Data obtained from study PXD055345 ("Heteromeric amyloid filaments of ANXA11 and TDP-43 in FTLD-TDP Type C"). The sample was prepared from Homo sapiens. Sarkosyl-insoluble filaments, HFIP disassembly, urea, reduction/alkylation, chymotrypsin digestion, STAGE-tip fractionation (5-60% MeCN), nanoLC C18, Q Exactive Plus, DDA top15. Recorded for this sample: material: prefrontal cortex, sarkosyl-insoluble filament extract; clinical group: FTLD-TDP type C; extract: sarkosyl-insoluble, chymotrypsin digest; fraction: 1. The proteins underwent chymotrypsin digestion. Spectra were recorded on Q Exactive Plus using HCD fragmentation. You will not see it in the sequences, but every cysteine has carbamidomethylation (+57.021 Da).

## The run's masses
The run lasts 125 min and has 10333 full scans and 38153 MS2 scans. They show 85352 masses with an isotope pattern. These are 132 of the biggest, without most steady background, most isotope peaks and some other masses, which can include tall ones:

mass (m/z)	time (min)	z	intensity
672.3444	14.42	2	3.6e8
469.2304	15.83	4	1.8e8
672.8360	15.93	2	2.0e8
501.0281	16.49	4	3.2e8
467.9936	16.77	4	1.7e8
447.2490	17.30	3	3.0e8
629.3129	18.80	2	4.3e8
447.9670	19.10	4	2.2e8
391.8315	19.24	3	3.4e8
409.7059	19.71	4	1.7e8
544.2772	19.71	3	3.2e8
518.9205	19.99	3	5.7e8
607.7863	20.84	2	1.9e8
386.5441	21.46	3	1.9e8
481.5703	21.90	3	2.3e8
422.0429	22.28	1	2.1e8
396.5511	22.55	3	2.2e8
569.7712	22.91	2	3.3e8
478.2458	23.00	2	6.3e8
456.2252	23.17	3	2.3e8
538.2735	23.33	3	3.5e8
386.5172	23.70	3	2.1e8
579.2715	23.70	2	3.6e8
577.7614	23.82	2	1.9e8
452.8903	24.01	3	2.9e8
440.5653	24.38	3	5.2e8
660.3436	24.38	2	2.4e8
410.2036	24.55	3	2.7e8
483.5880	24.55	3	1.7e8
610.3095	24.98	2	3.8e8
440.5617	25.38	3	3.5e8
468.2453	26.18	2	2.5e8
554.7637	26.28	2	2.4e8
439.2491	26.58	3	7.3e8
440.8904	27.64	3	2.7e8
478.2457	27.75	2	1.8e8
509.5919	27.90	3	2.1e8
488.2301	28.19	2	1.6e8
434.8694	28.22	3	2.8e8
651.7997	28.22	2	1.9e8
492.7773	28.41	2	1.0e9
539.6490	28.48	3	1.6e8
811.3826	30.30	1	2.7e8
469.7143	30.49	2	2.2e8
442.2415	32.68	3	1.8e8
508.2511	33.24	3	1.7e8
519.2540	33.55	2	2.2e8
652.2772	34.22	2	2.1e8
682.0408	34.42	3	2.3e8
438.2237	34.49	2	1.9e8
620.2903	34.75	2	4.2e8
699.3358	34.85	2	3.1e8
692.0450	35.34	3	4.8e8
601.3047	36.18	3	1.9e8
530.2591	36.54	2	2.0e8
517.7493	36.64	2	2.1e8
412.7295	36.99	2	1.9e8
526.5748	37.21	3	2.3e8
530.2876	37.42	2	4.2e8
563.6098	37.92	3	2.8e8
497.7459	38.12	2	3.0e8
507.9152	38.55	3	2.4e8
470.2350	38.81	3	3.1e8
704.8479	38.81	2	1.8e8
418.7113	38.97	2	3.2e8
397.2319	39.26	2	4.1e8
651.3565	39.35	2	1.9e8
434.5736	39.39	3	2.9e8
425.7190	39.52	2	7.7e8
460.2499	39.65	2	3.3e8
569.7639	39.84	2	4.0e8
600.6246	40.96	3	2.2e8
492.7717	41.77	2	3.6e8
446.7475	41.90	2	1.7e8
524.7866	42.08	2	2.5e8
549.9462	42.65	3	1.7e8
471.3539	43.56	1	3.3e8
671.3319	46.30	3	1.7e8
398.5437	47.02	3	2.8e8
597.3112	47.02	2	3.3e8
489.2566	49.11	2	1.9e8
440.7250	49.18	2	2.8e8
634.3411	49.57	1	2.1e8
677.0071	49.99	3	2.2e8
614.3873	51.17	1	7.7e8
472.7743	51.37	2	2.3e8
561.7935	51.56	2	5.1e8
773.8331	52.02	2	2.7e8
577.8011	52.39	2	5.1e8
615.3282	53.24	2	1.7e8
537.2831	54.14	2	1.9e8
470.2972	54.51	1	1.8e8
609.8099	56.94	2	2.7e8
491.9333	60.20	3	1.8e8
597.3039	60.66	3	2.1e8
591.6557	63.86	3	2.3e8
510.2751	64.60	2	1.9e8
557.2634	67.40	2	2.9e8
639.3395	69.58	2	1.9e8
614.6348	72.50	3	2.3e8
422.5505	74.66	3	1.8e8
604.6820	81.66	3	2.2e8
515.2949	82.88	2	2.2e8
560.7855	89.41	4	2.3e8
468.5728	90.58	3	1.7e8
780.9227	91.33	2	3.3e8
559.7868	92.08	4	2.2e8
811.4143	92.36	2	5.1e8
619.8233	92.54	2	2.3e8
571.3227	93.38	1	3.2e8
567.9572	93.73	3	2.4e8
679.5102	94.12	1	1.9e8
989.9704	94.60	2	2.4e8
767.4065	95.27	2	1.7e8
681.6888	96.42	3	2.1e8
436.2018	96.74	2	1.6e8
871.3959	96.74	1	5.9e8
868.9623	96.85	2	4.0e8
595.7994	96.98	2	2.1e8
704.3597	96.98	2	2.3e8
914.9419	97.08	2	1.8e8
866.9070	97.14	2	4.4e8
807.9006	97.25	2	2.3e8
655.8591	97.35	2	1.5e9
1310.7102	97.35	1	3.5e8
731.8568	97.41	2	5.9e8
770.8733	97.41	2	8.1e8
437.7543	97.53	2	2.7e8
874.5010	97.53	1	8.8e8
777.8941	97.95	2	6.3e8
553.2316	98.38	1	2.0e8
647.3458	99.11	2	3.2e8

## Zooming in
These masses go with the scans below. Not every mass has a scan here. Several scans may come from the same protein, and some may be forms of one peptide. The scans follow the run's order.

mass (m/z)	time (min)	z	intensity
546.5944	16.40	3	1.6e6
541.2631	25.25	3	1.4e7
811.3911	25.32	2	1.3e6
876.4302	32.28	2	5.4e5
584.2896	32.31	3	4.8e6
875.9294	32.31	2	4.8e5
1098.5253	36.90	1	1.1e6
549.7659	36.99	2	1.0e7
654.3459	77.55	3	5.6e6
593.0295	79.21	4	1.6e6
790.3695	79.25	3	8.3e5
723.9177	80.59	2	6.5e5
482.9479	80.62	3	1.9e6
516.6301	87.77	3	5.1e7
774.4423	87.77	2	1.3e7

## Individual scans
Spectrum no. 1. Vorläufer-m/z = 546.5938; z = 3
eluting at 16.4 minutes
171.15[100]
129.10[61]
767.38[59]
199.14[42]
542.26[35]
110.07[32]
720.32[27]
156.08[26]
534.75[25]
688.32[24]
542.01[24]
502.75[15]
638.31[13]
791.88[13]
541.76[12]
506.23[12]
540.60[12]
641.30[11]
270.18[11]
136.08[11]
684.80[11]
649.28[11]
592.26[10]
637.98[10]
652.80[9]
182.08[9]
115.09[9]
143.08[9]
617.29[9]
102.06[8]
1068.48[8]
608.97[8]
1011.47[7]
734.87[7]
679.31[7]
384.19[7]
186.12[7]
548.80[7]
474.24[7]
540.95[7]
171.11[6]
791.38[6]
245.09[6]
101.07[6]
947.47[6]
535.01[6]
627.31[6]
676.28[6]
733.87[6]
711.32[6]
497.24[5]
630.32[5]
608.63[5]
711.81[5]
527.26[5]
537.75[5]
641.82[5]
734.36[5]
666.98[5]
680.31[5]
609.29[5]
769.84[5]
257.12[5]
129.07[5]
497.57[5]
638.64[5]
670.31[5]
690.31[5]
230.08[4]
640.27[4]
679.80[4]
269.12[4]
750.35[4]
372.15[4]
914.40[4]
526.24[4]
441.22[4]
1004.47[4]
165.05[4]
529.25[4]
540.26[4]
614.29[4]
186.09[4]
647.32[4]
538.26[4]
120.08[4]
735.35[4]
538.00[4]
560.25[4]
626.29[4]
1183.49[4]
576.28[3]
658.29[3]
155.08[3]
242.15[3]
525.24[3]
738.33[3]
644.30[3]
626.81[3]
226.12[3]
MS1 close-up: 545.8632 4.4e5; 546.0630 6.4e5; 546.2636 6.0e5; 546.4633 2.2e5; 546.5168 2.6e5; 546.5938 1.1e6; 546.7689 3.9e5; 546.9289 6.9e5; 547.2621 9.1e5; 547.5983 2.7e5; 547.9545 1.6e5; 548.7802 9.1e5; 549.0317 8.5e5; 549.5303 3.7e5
Peaks accounted for:
y1+: 156.08
y3+: 441.22
y4+: 542.26
y6+: 767.38
y6++: 384.19
y7+: 914.40
y8+: 1011.47
y8++: 506.23
y9+: 1068.48
y9++: 534.75
y10++: 592.26
y11++: 649.28
y12++: 684.80
y13++: 720.32
y14++: 769.84
b2+: 199.14
b3+: 270.18
b7+: 627.31
y4-NH3+: 525.24
y6-NH3+: 750.35
y8-CH4SO+: 947.47
y8-CH4SO++: 474.24
y8-H2O++: 497.24
y9-CH4SO++: 502.75
y9-NH3++: 526.24
y11-CH4SO++: 617.29
y11-H2O++: 640.27
y12-CH4SO++: 652.80
y12-NH3++: 676.28
y13-CH4SO++: 688.32
y13-H2O++: 711.32
y13-NH3++: 711.81
b7-H2O+: 609.29
a2+: 171.15
precursor-H2O+++: 540.60
int. AA-CO: 115.09
int. AA: 143.08
int. GP: 155.08
int. VA: 171.11
int. AN: 186.09
int. PQ: 226.12
int. ND: 230.08
int. VAA: 242.15
int. PM(ox): 245.09
int. AAN: 257.12
int. AAND: 372.15
imm. Q: 101.07
imm. E: 102.06
imm. H: 110.07
Peptide matches: {"VVAANDGPM(ox)PQTREH": "firm, 99%"}

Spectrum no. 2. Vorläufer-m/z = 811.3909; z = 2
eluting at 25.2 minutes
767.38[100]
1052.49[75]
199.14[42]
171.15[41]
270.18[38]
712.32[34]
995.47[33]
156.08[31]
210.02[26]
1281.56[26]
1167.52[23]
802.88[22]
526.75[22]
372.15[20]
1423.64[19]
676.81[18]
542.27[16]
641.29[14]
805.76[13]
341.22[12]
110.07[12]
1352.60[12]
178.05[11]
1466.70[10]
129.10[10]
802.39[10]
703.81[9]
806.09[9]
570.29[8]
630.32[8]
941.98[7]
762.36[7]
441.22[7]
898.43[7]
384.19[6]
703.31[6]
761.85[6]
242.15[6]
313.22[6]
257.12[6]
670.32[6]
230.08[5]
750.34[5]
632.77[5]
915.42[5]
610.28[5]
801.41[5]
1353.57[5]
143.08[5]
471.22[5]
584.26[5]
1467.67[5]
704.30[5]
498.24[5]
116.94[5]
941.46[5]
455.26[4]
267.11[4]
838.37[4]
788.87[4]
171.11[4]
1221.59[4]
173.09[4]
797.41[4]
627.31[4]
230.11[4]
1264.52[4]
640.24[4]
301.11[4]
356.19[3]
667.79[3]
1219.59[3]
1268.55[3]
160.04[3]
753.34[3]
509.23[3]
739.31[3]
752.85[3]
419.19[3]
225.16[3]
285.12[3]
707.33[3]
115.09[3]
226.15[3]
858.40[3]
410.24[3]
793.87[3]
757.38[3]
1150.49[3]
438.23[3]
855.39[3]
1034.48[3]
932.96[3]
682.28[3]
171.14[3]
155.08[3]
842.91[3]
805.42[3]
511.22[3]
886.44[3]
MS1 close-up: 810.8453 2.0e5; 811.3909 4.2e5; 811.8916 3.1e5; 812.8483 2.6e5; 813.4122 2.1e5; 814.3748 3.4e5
Against scan 1, the neutral mass is about 15.99 Da lighter. The peaks in common include that scan's b2+, b3+, b7+, y1+, y3+, y4+ and y6+. Shifted by that mass, divided by the ion's charge: scan 1's y7+ to 898.43, y8+ to 995.47, y8++ to 498.24, y9+ to 1052.49, y9++ to 526.75.
Peaks accounted for:
y1+: 156.08
y2+: 285.12
y3+: 441.22
y4+: 542.27
y5+: 670.32
y6+: 767.38
y7+: 898.43
y8+: 995.47
y8++: 498.24
y9+: 1052.49
y9++: 526.75
y10+: 1167.52
y10++: 584.26
y11+: 1281.56
y11++: 641.29
y12+: 1352.60
y12++: 676.81
y13+: 1423.64
y13++: 712.32
y14++: 761.85
b2+: 199.14
b3+: 270.18
b4+: 341.22
b5+: 455.26
b6+: 570.29
b7+: 627.31
b9+: 855.39
b14+: 1466.70
y2-H2O+: 267.11
y6-NH3+: 750.34
y9-H2O+: 1034.48
y10-NH3+: 1150.49
y11-NH3++: 632.77
y12-H2O++: 667.79
y13-H2O++: 703.31
y13-NH3++: 703.81
y14-H2O++: 752.85
y14-NH3++: 753.34
b5-NH3+: 438.23
b7-NH3+: 610.28
b8-NH3+: 707.33
b9-NH3+: 838.37
a2+: 171.15
a4+: 313.22
precursor-H2O++: 802.39
precursor-NH3++: 802.88
int. AA-CO: 115.09
int. AA: 143.08
int. GP: 155.08
int. VA: 171.11
int. ND: 230.08
int. QT: 230.11
int. VAA: 242.15
int. AAN: 257.12
int. AND: 301.11
int. VAAN: 356.19
int. AAND: 372.15
imm. H: 110.07
y14++ isotope: 762.36
Peptide matches: {"VVAANDGPMPQTREH": "firm, 99%"}

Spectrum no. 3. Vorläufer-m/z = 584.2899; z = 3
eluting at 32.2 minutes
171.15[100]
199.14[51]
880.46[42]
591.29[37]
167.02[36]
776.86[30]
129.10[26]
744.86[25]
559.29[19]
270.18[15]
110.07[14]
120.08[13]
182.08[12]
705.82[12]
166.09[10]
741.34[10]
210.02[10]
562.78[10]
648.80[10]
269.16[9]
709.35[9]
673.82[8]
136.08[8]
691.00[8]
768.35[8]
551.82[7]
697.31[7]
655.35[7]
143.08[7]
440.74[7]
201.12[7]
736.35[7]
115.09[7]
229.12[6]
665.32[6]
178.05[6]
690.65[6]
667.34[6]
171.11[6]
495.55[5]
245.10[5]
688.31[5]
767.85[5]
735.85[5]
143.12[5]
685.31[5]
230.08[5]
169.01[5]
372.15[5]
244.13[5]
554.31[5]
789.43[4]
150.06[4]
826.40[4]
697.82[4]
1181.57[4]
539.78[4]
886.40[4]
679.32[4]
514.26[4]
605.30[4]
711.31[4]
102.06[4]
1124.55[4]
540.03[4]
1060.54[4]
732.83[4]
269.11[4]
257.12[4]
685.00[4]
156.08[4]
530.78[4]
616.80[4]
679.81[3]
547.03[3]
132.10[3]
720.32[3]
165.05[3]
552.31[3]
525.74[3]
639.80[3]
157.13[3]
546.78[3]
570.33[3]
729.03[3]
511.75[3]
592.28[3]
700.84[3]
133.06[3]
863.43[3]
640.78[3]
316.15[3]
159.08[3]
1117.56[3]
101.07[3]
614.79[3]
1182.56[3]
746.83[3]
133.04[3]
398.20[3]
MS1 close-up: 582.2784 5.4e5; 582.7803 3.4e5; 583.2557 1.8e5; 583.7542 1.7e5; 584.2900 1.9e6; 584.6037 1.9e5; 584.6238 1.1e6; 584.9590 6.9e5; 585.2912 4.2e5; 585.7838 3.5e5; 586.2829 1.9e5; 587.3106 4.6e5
Compared with scan 1, this peptide measures about 113.09 Da heavier. Shared peaks include that scan's b2+ and b3+. Shifted by that mass, divided by the ion's charge: scan 1's y1+ to 269.16 (y2+ here), y3+ to 554.31 (y4+ here), y4+ to 655.35 (y5+ here), y6+ to 880.46 (y7+ here), y6++ to 440.74 (y7++ here).
Peaks accounted for:
y1+: 132.10
y2+: 269.16
y3+: 398.20
y4+: 554.31
y5+: 655.35
y7+: 880.46
y7++: 440.74
y8++: 514.26
y9+: 1124.55
y9++: 562.78
y10+: 1181.57
y10++: 591.29
y11++: 648.80
y12++: 705.82
y13++: 741.34
y14++: 776.86
y15++: 826.40
b2+: 199.14
b3+: 270.18
y9-CH4SO++: 530.78
y10-CH4SO++: 559.29
y11-CH4SO++: 616.80
y11-H2O++: 639.80
y12-CH4SO++: 673.82
y12-NH3++: 697.31
y13-CH4SO++: 709.35
y14-CH4SO++: 744.86
y14-H2O++: 767.85
y14-NH3++: 768.35
a2+: 171.15
int. AA-CO: 115.09
int. AA: 143.08
int. VA-CO: 143.12
int. VA: 171.11
int. ND: 230.08
int. PM(ox): 245.10
int. AAN: 257.12
int. AAND: 372.15
imm. Q: 101.07
imm. E: 102.06
imm. H: 110.07
Peptide matches: {"VVAANDGPM(ox)PQTREHL": "firm, 99%"}

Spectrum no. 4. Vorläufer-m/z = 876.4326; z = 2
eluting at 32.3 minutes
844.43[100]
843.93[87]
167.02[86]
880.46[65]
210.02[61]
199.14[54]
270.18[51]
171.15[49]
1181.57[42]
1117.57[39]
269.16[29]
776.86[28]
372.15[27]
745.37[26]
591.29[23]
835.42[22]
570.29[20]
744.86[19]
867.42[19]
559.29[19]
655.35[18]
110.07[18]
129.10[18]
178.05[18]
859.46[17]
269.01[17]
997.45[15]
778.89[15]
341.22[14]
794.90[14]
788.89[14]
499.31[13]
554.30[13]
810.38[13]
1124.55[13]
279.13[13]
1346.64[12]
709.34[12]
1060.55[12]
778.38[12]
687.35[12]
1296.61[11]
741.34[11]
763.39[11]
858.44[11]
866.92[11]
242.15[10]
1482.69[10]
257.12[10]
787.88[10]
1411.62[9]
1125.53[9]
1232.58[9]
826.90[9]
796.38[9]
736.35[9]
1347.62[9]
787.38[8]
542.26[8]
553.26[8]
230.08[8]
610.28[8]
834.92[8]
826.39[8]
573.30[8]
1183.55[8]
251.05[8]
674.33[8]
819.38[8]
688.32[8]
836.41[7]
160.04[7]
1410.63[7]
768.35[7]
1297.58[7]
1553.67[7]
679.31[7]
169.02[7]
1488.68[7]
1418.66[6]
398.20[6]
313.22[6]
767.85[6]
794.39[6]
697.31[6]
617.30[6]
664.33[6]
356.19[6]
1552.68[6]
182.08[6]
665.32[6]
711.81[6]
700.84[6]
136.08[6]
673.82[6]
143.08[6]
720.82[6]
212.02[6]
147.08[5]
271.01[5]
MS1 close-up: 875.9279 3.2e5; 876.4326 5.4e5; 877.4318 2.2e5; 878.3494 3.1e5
Peaks accounted for:
y2+: 269.16
y3+: 398.20
y4+: 554.30
y5+: 655.35
y7+: 880.46
y9+: 1124.55
y10+: 1181.57
y10++: 591.29
y11+: 1296.61
y13++: 741.34
y14++: 776.86
y15++: 826.39
b2+: 199.14
b3+: 270.18
b4+: 341.22
b6+: 570.29
b14+: 1482.69
b15++: 810.38
y9-CH4SO+: 1060.55
y10-CH4SO+: 1117.57
y10-CH4SO++: 559.29
y12-CH4SO+: 1346.64
y12-NH3++: 697.31
y14-CH4SO++: 744.86
y14-H2O++: 767.85
y14-NH3++: 768.35
b6-NH3+: 553.26
b7-NH3+: 610.28
a2+: 171.15
a4+: 313.22
precursor-CH4SO++: 843.93
precursor-H2O++: 866.92
precursor-NH3++: 867.42
int. VAA: 242.15
int. AAN: 257.12
int. VAAN: 356.19
int. AAND: 372.15
imm. H: 110.07
y14-CH4SO++ isotope: 745.37
y15++ isotope: 826.90
precursor-CH4SO++ isotope: 844.43
Peptide matches: {"VVAANDGPM(ox)PQTREHL isolated at M+1": "firm, 99%"}

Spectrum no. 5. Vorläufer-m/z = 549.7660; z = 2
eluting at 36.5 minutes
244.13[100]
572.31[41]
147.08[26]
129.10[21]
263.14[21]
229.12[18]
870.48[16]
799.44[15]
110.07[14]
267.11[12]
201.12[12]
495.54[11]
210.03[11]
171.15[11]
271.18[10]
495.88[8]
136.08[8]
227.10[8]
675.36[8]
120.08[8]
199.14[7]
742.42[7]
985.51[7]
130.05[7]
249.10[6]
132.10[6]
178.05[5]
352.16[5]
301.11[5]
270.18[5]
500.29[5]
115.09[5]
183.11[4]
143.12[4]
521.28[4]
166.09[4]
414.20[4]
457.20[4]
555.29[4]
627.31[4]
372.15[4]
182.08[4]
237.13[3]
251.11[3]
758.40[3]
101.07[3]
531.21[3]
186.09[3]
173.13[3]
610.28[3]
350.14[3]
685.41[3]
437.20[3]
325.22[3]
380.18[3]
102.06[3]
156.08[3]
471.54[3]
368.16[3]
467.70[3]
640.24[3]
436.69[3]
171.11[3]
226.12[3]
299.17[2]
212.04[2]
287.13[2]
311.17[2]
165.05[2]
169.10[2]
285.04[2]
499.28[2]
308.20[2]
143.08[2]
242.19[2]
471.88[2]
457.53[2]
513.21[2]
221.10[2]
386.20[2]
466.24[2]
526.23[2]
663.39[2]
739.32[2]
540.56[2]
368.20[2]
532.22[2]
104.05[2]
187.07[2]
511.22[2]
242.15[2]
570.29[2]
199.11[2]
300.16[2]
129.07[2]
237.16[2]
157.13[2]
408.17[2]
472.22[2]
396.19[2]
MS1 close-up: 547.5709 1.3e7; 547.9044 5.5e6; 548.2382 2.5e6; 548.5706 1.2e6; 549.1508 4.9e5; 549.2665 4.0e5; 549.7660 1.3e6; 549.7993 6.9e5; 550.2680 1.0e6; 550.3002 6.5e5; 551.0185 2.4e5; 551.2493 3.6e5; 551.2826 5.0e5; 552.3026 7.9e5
Against scan 2, the neutral mass is about 523.25 Da lighter. Shared peaks include scan 2's b2+, b3+, b6+ and b7+. Shifted by that mass: scan 2's y5+ to 147.08 (y1+ here), y6+ to 244.13 (y2+ here), y8+ to 472.22 (y4+ here).
Peaks accounted for:
y1+: 147.08
y2+: 244.13
y4+: 472.22
b2+: 199.14
b3+: 270.18
b6+: 570.29
b7+: 627.31
y1-H2O+: 129.07
y1-NH3+: 130.05
y2-H2O+: 226.12
y2-NH3+: 227.10
b7-NH3+: 610.28
a2+: 171.15
a3+: 242.19
int. VAA: 242.15
int. AND: 301.11
int. AAND: 372.15
imm. Q: 101.07
imm. M: 104.05
Peptide matches: {"VVAANDGPMPQ": "firm, 99%"}

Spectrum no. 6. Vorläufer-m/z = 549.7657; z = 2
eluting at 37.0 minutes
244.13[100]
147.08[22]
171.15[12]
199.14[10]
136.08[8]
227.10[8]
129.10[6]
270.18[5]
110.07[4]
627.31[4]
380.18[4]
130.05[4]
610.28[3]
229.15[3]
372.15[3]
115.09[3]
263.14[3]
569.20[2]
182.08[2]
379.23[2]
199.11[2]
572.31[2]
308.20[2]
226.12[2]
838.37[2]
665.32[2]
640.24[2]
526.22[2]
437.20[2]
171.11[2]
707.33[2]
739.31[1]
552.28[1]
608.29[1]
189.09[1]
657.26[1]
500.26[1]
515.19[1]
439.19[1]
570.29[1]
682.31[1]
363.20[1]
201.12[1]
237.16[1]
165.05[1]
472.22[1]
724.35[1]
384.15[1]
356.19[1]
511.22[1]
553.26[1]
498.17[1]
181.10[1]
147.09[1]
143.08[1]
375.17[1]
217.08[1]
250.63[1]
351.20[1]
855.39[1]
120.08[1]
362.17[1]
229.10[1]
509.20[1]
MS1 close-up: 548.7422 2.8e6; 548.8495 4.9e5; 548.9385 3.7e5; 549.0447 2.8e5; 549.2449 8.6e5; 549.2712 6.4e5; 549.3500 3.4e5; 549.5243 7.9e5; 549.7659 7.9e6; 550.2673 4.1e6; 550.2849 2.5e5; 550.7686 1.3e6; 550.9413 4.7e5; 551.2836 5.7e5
The same precursor as scan 5. Shared peaks include that scan's b2+, b3+, b6+, b7+, y1+, y2+ and y4+.
Peaks accounted for:
y1+: 147.08
y2+: 244.13
y3+: 375.17
y4+: 472.22
b2+: 199.14
b3+: 270.18
b6+: 570.29
b7+: 627.31
b8+: 724.35
b9+: 855.39
y1-NH3+: 130.05
y2-H2O+: 226.12
y2-NH3+: 227.10
b6-H2O+: 552.28
b6-NH3+: 553.26
b7-NH3+: 610.28
b8-NH3+: 707.33
b9-NH3+: 838.37
a2+: 171.15
int. AA-CO: 115.09
int. AA: 143.08
int. VA: 171.11
int. PM: 229.10
int. VAAN: 356.19
int. AAND: 372.15
int. NDGP: 384.15
Peptide matches: {"VVAANDGPMPQ": "firm, 99%"}

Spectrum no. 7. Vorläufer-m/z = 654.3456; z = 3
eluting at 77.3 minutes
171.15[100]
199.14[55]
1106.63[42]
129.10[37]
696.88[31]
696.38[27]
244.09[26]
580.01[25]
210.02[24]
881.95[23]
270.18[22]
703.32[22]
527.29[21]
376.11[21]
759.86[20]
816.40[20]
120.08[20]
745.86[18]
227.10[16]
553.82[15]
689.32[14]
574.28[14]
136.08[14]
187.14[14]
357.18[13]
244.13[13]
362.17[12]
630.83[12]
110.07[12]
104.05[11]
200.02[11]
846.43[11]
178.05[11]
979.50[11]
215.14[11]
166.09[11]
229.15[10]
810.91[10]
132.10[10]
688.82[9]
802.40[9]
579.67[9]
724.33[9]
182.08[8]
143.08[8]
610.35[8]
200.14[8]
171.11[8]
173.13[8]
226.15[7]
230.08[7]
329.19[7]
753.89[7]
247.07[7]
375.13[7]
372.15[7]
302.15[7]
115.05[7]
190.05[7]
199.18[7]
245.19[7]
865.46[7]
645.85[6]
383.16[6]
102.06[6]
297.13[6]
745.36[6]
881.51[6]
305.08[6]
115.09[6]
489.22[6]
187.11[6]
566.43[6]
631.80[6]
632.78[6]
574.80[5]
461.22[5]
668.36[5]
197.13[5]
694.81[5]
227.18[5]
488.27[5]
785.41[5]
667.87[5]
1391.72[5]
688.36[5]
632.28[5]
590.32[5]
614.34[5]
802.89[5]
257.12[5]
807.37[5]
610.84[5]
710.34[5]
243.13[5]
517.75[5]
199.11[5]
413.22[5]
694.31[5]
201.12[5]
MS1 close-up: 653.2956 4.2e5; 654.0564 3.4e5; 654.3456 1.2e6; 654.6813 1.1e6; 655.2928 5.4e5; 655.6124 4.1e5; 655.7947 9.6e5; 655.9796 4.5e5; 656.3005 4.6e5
Against scan 2, the neutral mass is about 339.25 Da heavier. The peaks in common include scan 2's b2+ and b3+. Moved by the same mass, divided by the ion's charge: scan 2's y4+ to 881.51 (y7+ here), y6+ to 1106.63 (y9+ here), y8++ to 667.87 (y11++ here), y9++ to 696.38 (y12++ here), y10++ to 753.89 (y13++ here).
Peaks accounted for:
y1+: 132.10
y2+: 245.19
y7+: 881.51
y9+: 1106.63
y9++: 553.82
y11++: 667.87
y12++: 696.38
y13++: 753.89
y14++: 810.91
y15++: 846.43
y16++: 881.95
b2+: 199.14
b3+: 270.18
y2-H2O+: 227.18
a2+: 171.15
int. AAN: 257.12
int. AAND: 372.15
imm. E: 102.06
imm. M: 104.05
imm. H: 110.07
y12++ isotope: 696.88
Peptide matches: {"VVAANDGPMPQTREHLLL": "firm, 99%"}

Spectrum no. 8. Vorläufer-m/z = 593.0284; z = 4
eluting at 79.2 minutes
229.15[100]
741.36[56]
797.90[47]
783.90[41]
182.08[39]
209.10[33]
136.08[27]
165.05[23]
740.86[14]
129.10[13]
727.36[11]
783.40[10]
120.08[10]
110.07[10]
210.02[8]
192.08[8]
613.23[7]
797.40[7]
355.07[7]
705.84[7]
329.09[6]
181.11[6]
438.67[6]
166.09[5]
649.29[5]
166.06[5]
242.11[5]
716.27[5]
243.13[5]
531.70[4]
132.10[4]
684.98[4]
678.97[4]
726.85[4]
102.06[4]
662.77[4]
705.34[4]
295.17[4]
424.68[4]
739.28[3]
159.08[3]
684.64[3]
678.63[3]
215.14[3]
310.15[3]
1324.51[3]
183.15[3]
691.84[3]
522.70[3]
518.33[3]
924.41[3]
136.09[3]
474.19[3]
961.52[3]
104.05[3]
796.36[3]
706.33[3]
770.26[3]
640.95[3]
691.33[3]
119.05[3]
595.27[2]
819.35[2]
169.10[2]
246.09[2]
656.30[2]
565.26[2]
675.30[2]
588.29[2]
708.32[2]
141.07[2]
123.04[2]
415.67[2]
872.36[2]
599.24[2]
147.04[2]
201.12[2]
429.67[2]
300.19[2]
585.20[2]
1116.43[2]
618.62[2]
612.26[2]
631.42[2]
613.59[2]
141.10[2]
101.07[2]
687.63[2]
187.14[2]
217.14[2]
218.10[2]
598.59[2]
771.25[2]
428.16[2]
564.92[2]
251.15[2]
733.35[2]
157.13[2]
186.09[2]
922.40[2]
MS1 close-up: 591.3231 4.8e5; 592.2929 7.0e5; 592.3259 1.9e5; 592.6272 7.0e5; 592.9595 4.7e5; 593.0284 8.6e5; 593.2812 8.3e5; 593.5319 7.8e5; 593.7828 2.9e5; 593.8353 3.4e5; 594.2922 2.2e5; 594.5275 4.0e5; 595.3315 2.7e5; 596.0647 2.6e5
Peaks accounted for:
y1+: 132.10
y2+: 229.15
y3+: 300.19
b2+: 209.10
b3+: 310.15
b5+: 585.20
b7+: 739.28
b8++: 438.67
b9++: 474.19
b10++: 531.70
b11++: 613.23
b12+: 1324.51
b12++: 662.77
b8-H2O++: 429.67
b10-H2O++: 522.70
a2+: 181.11
imm. M: 104.05
imm. H: 110.07
imm. Y: 136.08
Peptide matches: {"AHTDCPGHADYVKNMITGTAPL": "firm, 99%"}

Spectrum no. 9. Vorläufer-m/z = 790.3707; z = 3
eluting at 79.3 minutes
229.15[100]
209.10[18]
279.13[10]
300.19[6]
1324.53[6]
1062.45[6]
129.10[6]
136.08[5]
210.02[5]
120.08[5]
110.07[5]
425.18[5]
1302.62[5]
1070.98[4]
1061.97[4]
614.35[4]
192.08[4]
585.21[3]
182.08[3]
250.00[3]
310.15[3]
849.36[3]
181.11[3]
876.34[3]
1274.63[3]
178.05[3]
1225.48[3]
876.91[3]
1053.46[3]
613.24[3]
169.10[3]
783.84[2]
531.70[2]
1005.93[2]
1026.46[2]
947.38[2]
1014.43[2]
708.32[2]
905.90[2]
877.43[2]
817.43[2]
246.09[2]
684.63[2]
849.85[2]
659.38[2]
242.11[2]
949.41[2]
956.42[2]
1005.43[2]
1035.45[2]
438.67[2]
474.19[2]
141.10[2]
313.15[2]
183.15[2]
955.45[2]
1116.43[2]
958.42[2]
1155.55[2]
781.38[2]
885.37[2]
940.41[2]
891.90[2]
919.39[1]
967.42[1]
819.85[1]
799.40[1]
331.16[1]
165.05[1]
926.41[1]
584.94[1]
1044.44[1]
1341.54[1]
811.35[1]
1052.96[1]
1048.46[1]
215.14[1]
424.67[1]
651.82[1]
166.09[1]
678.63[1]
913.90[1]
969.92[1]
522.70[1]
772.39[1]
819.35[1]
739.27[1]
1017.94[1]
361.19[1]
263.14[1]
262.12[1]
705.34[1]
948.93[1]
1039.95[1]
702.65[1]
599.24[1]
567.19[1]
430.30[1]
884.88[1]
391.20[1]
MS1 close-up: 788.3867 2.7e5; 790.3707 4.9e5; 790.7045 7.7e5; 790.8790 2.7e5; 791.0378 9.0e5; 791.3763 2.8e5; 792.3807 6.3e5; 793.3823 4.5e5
Same neutral mass as scan 8, at another charge and at about the same time. Recurring here: that scan's b7+, b8++, b9++, b10++, b11++, b12+, y2+ and y3+.
Peaks accounted for:
y2+: 229.15
y3+: 300.19
b2+: 209.10
b3+: 310.15
b4+: 425.18
b5+: 585.21
b7+: 739.27
b8+: 876.34
b8++: 438.67
b9+: 947.38
b9++: 474.19
b10++: 531.70
b11+: 1225.48
b11++: 613.24
b12+: 1324.53
b14++: 783.84
b15++: 849.36
b16++: 905.90
b17++: 956.42
b19++: 1035.45
b20++: 1070.98
b5-H2O+: 567.19
b10-H2O++: 522.70
b19-H2O++: 1026.46
b20-H2O++: 1061.97
b20-NH3++: 1062.45
a2+: 181.11
a9+: 919.39
int. AP-CO: 141.10
int. AP: 169.10
int. IT: 215.14
int. NM: 246.09
int. YV: 263.14
int. TGTA: 331.16
imm. H: 110.07
imm. Y: 136.08
Peptide matches: {"AHTDCPGHADYVKNMITGTAPL": "firm, 99%"}
Probable co-eluting peptide: LRNVMPENSNFPY, 2+, precursor 790.88. Ions: y1+ 182.08, y2+ 279.13, b5+ 614.35, y8+ 967.42, b10+ 1155.55, b11+ 1302.62

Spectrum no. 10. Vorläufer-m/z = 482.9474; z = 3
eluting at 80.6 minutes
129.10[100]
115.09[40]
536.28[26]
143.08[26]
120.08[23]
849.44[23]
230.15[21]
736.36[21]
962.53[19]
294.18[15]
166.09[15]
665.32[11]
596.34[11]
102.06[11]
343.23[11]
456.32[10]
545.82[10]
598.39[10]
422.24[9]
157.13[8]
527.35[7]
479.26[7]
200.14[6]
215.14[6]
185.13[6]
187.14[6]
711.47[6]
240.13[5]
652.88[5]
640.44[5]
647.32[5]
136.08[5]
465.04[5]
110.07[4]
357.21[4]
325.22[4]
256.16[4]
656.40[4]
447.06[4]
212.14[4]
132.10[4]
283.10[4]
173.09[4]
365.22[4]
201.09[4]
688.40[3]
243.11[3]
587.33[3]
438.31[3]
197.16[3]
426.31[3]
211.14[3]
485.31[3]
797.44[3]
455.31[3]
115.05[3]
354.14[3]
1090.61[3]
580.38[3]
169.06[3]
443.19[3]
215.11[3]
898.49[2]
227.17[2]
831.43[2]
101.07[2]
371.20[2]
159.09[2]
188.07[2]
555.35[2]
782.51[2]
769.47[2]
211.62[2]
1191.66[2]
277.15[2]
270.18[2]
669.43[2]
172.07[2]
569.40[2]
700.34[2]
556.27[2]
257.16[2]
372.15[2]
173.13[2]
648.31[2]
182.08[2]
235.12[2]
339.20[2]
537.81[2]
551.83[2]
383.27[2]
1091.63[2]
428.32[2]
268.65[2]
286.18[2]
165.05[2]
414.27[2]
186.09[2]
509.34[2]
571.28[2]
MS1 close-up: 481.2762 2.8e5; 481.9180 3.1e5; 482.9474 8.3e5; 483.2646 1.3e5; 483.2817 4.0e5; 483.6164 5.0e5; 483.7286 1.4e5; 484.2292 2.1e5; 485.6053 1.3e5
Peaks accounted for:
y1+: 166.09
y2+: 294.18
y3+: 365.22
y4+: 422.24
y4++: 211.62
y5+: 479.26
y5++: 240.13
y6+: 536.28
y6++: 268.65
y7+: 665.32
y8+: 736.36
y9+: 849.44
y10+: 962.53
y11++: 545.82
y12++: 596.34
y13++: 652.88
y14++: 688.40
b2+: 143.08
b3+: 256.16
b4+: 357.21
b5+: 485.31
b6+: 598.39
b7+: 711.47
b8+: 782.51
y2-NH3+: 277.15
y7-H2O+: 647.32
y9-H2O+: 831.43
y12-H2O++: 587.33
b4-H2O+: 339.20
b6-H2O+: 580.38
a2+: 115.09
int. GG: 115.05
int. AI-CO: 157.13
int. GGG: 172.07
int. AE-CO: 173.09
int. AI: 185.13
int. GGA: 186.09
int. IT-CO: 187.14
int. AK: 200.14
int. AE: 201.09
int. TK-H2O: 212.14
int. IT: 215.14
int. IL: 227.17
int. TK: 230.15
int. GGGA: 243.11
int. GAK: 257.16
int. AIT: 286.18
int. ITK-H2O: 325.22
int. ITK: 343.23
int. AITK: 414.27
int. KILA: 426.31
int. ITKI: 456.32
imm. E: 102.06
imm. F: 120.08
Peptide matches: {"AAITKILAEGGGAKF": "firm, 99%"}

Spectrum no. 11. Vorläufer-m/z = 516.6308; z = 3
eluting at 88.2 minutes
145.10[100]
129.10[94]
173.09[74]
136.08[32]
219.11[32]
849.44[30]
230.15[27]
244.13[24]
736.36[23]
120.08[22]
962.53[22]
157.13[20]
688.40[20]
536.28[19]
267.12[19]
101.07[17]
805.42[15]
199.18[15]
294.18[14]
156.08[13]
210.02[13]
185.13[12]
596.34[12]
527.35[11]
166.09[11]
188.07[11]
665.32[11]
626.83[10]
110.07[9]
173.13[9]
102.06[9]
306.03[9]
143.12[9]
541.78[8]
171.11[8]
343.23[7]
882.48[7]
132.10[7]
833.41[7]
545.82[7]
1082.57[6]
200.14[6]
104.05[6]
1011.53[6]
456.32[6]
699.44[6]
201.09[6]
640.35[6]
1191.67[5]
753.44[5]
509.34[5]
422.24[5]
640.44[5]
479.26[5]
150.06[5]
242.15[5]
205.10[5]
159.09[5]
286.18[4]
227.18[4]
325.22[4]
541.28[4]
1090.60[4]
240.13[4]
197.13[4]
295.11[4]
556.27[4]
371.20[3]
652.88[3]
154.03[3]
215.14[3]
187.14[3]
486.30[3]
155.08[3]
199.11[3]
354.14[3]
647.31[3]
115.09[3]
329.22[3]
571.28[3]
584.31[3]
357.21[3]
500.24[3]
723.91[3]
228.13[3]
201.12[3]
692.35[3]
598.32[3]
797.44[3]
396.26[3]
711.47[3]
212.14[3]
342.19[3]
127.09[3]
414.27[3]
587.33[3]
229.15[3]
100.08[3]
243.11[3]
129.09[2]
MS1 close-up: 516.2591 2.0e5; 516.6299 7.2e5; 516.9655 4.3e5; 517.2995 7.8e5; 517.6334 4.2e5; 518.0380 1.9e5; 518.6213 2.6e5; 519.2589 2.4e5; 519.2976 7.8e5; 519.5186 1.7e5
Relative to scan 10, the neutral mass is about 101.05 Da heavier. Shared peaks include scan 10's y7+, y8+, y9+, y10+, y11++, y12++, y13++ and y14++. Moved by the same mass: that scan's b2+ to 244.13 (b3+ here), b3+ to 357.21 (b4+ here), b6+ to 699.44 (b7+ here).
Peaks accounted for:
y1+: 166.09
y2+: 294.18
y4+: 422.24
y5+: 479.26
y5++: 240.13
y6+: 536.28
y7+: 665.32
y8+: 736.36
y9+: 849.44
y10+: 962.53
y11++: 545.82
y12+: 1191.67
y12++: 596.34
y13++: 652.88
y14++: 688.40
y15++: 723.91
b2+: 173.09
b3+: 244.13
b4+: 357.21
b7+: 699.44
y7-H2O+: 647.31
b2-H2O+: 155.08
a2+: 145.10
a4+: 329.22
int. AI-CO: 157.13
int. AI: 185.13
int. IT-CO: 187.14
int. IT-H2O: 197.13
int. IL-CO: 199.18
int. AK: 200.14
int. AE: 201.09
int. TK-H2O: 212.14
int. IT: 215.14
int. IL: 227.18
int. TK: 230.15
int. GGGA: 243.11
int. AIT: 286.18
int. ITK-H2O: 325.22
int. ITK: 343.23
int. AITK: 414.27
int. ITKI: 456.32
imm. E: 102.06
imm. F: 120.08
Peptide matches: {"TAAITKILAEGGGAKF": "firm, 99%"}

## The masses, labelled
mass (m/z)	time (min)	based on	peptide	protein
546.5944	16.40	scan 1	VVAANDGPM(ox)PQTREH	TUFM
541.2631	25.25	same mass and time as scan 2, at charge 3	VVAANDGPMPQTREH	TUFM
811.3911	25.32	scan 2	VVAANDGPMPQTREH	TUFM
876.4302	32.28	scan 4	VVAANDGPM(ox)PQTREHL isolated at M+1	TUFM
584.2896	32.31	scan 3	VVAANDGPM(ox)PQTREHL	TUFM
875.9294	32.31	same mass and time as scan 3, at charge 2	VVAANDGPM(ox)PQTREHL	TUFM
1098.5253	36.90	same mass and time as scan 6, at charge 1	VVAANDGPMPQ	TUFM
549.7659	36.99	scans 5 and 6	VVAANDGPMPQ	TUFM
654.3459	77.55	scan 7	VVAANDGPMPQTREHLLL	TUFM
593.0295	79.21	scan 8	AHTDCPGHADYVKNMITGTAPL	TUFM
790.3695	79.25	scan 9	AHTDCPGHADYVKNMITGTAPL	TUFM
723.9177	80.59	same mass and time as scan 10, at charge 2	AAITKILAEGGGAKF	TUFM
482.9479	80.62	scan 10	AAITKILAEGGGAKF	TUFM
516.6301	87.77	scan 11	TAAITKILAEGGGAKF	TUFM
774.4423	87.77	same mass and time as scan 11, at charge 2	TAAITKILAEGGGAKF	TUFM

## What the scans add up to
- Scans 1, 2, 3, 4, 5, 6, 7, 8, 9, 10 and 11: 7 peptides of Elongation factor Tu, mitochondrial (TUFM, P49411). These scans cover residues 77-92, 126-147 and 153-170 of its 455 residues.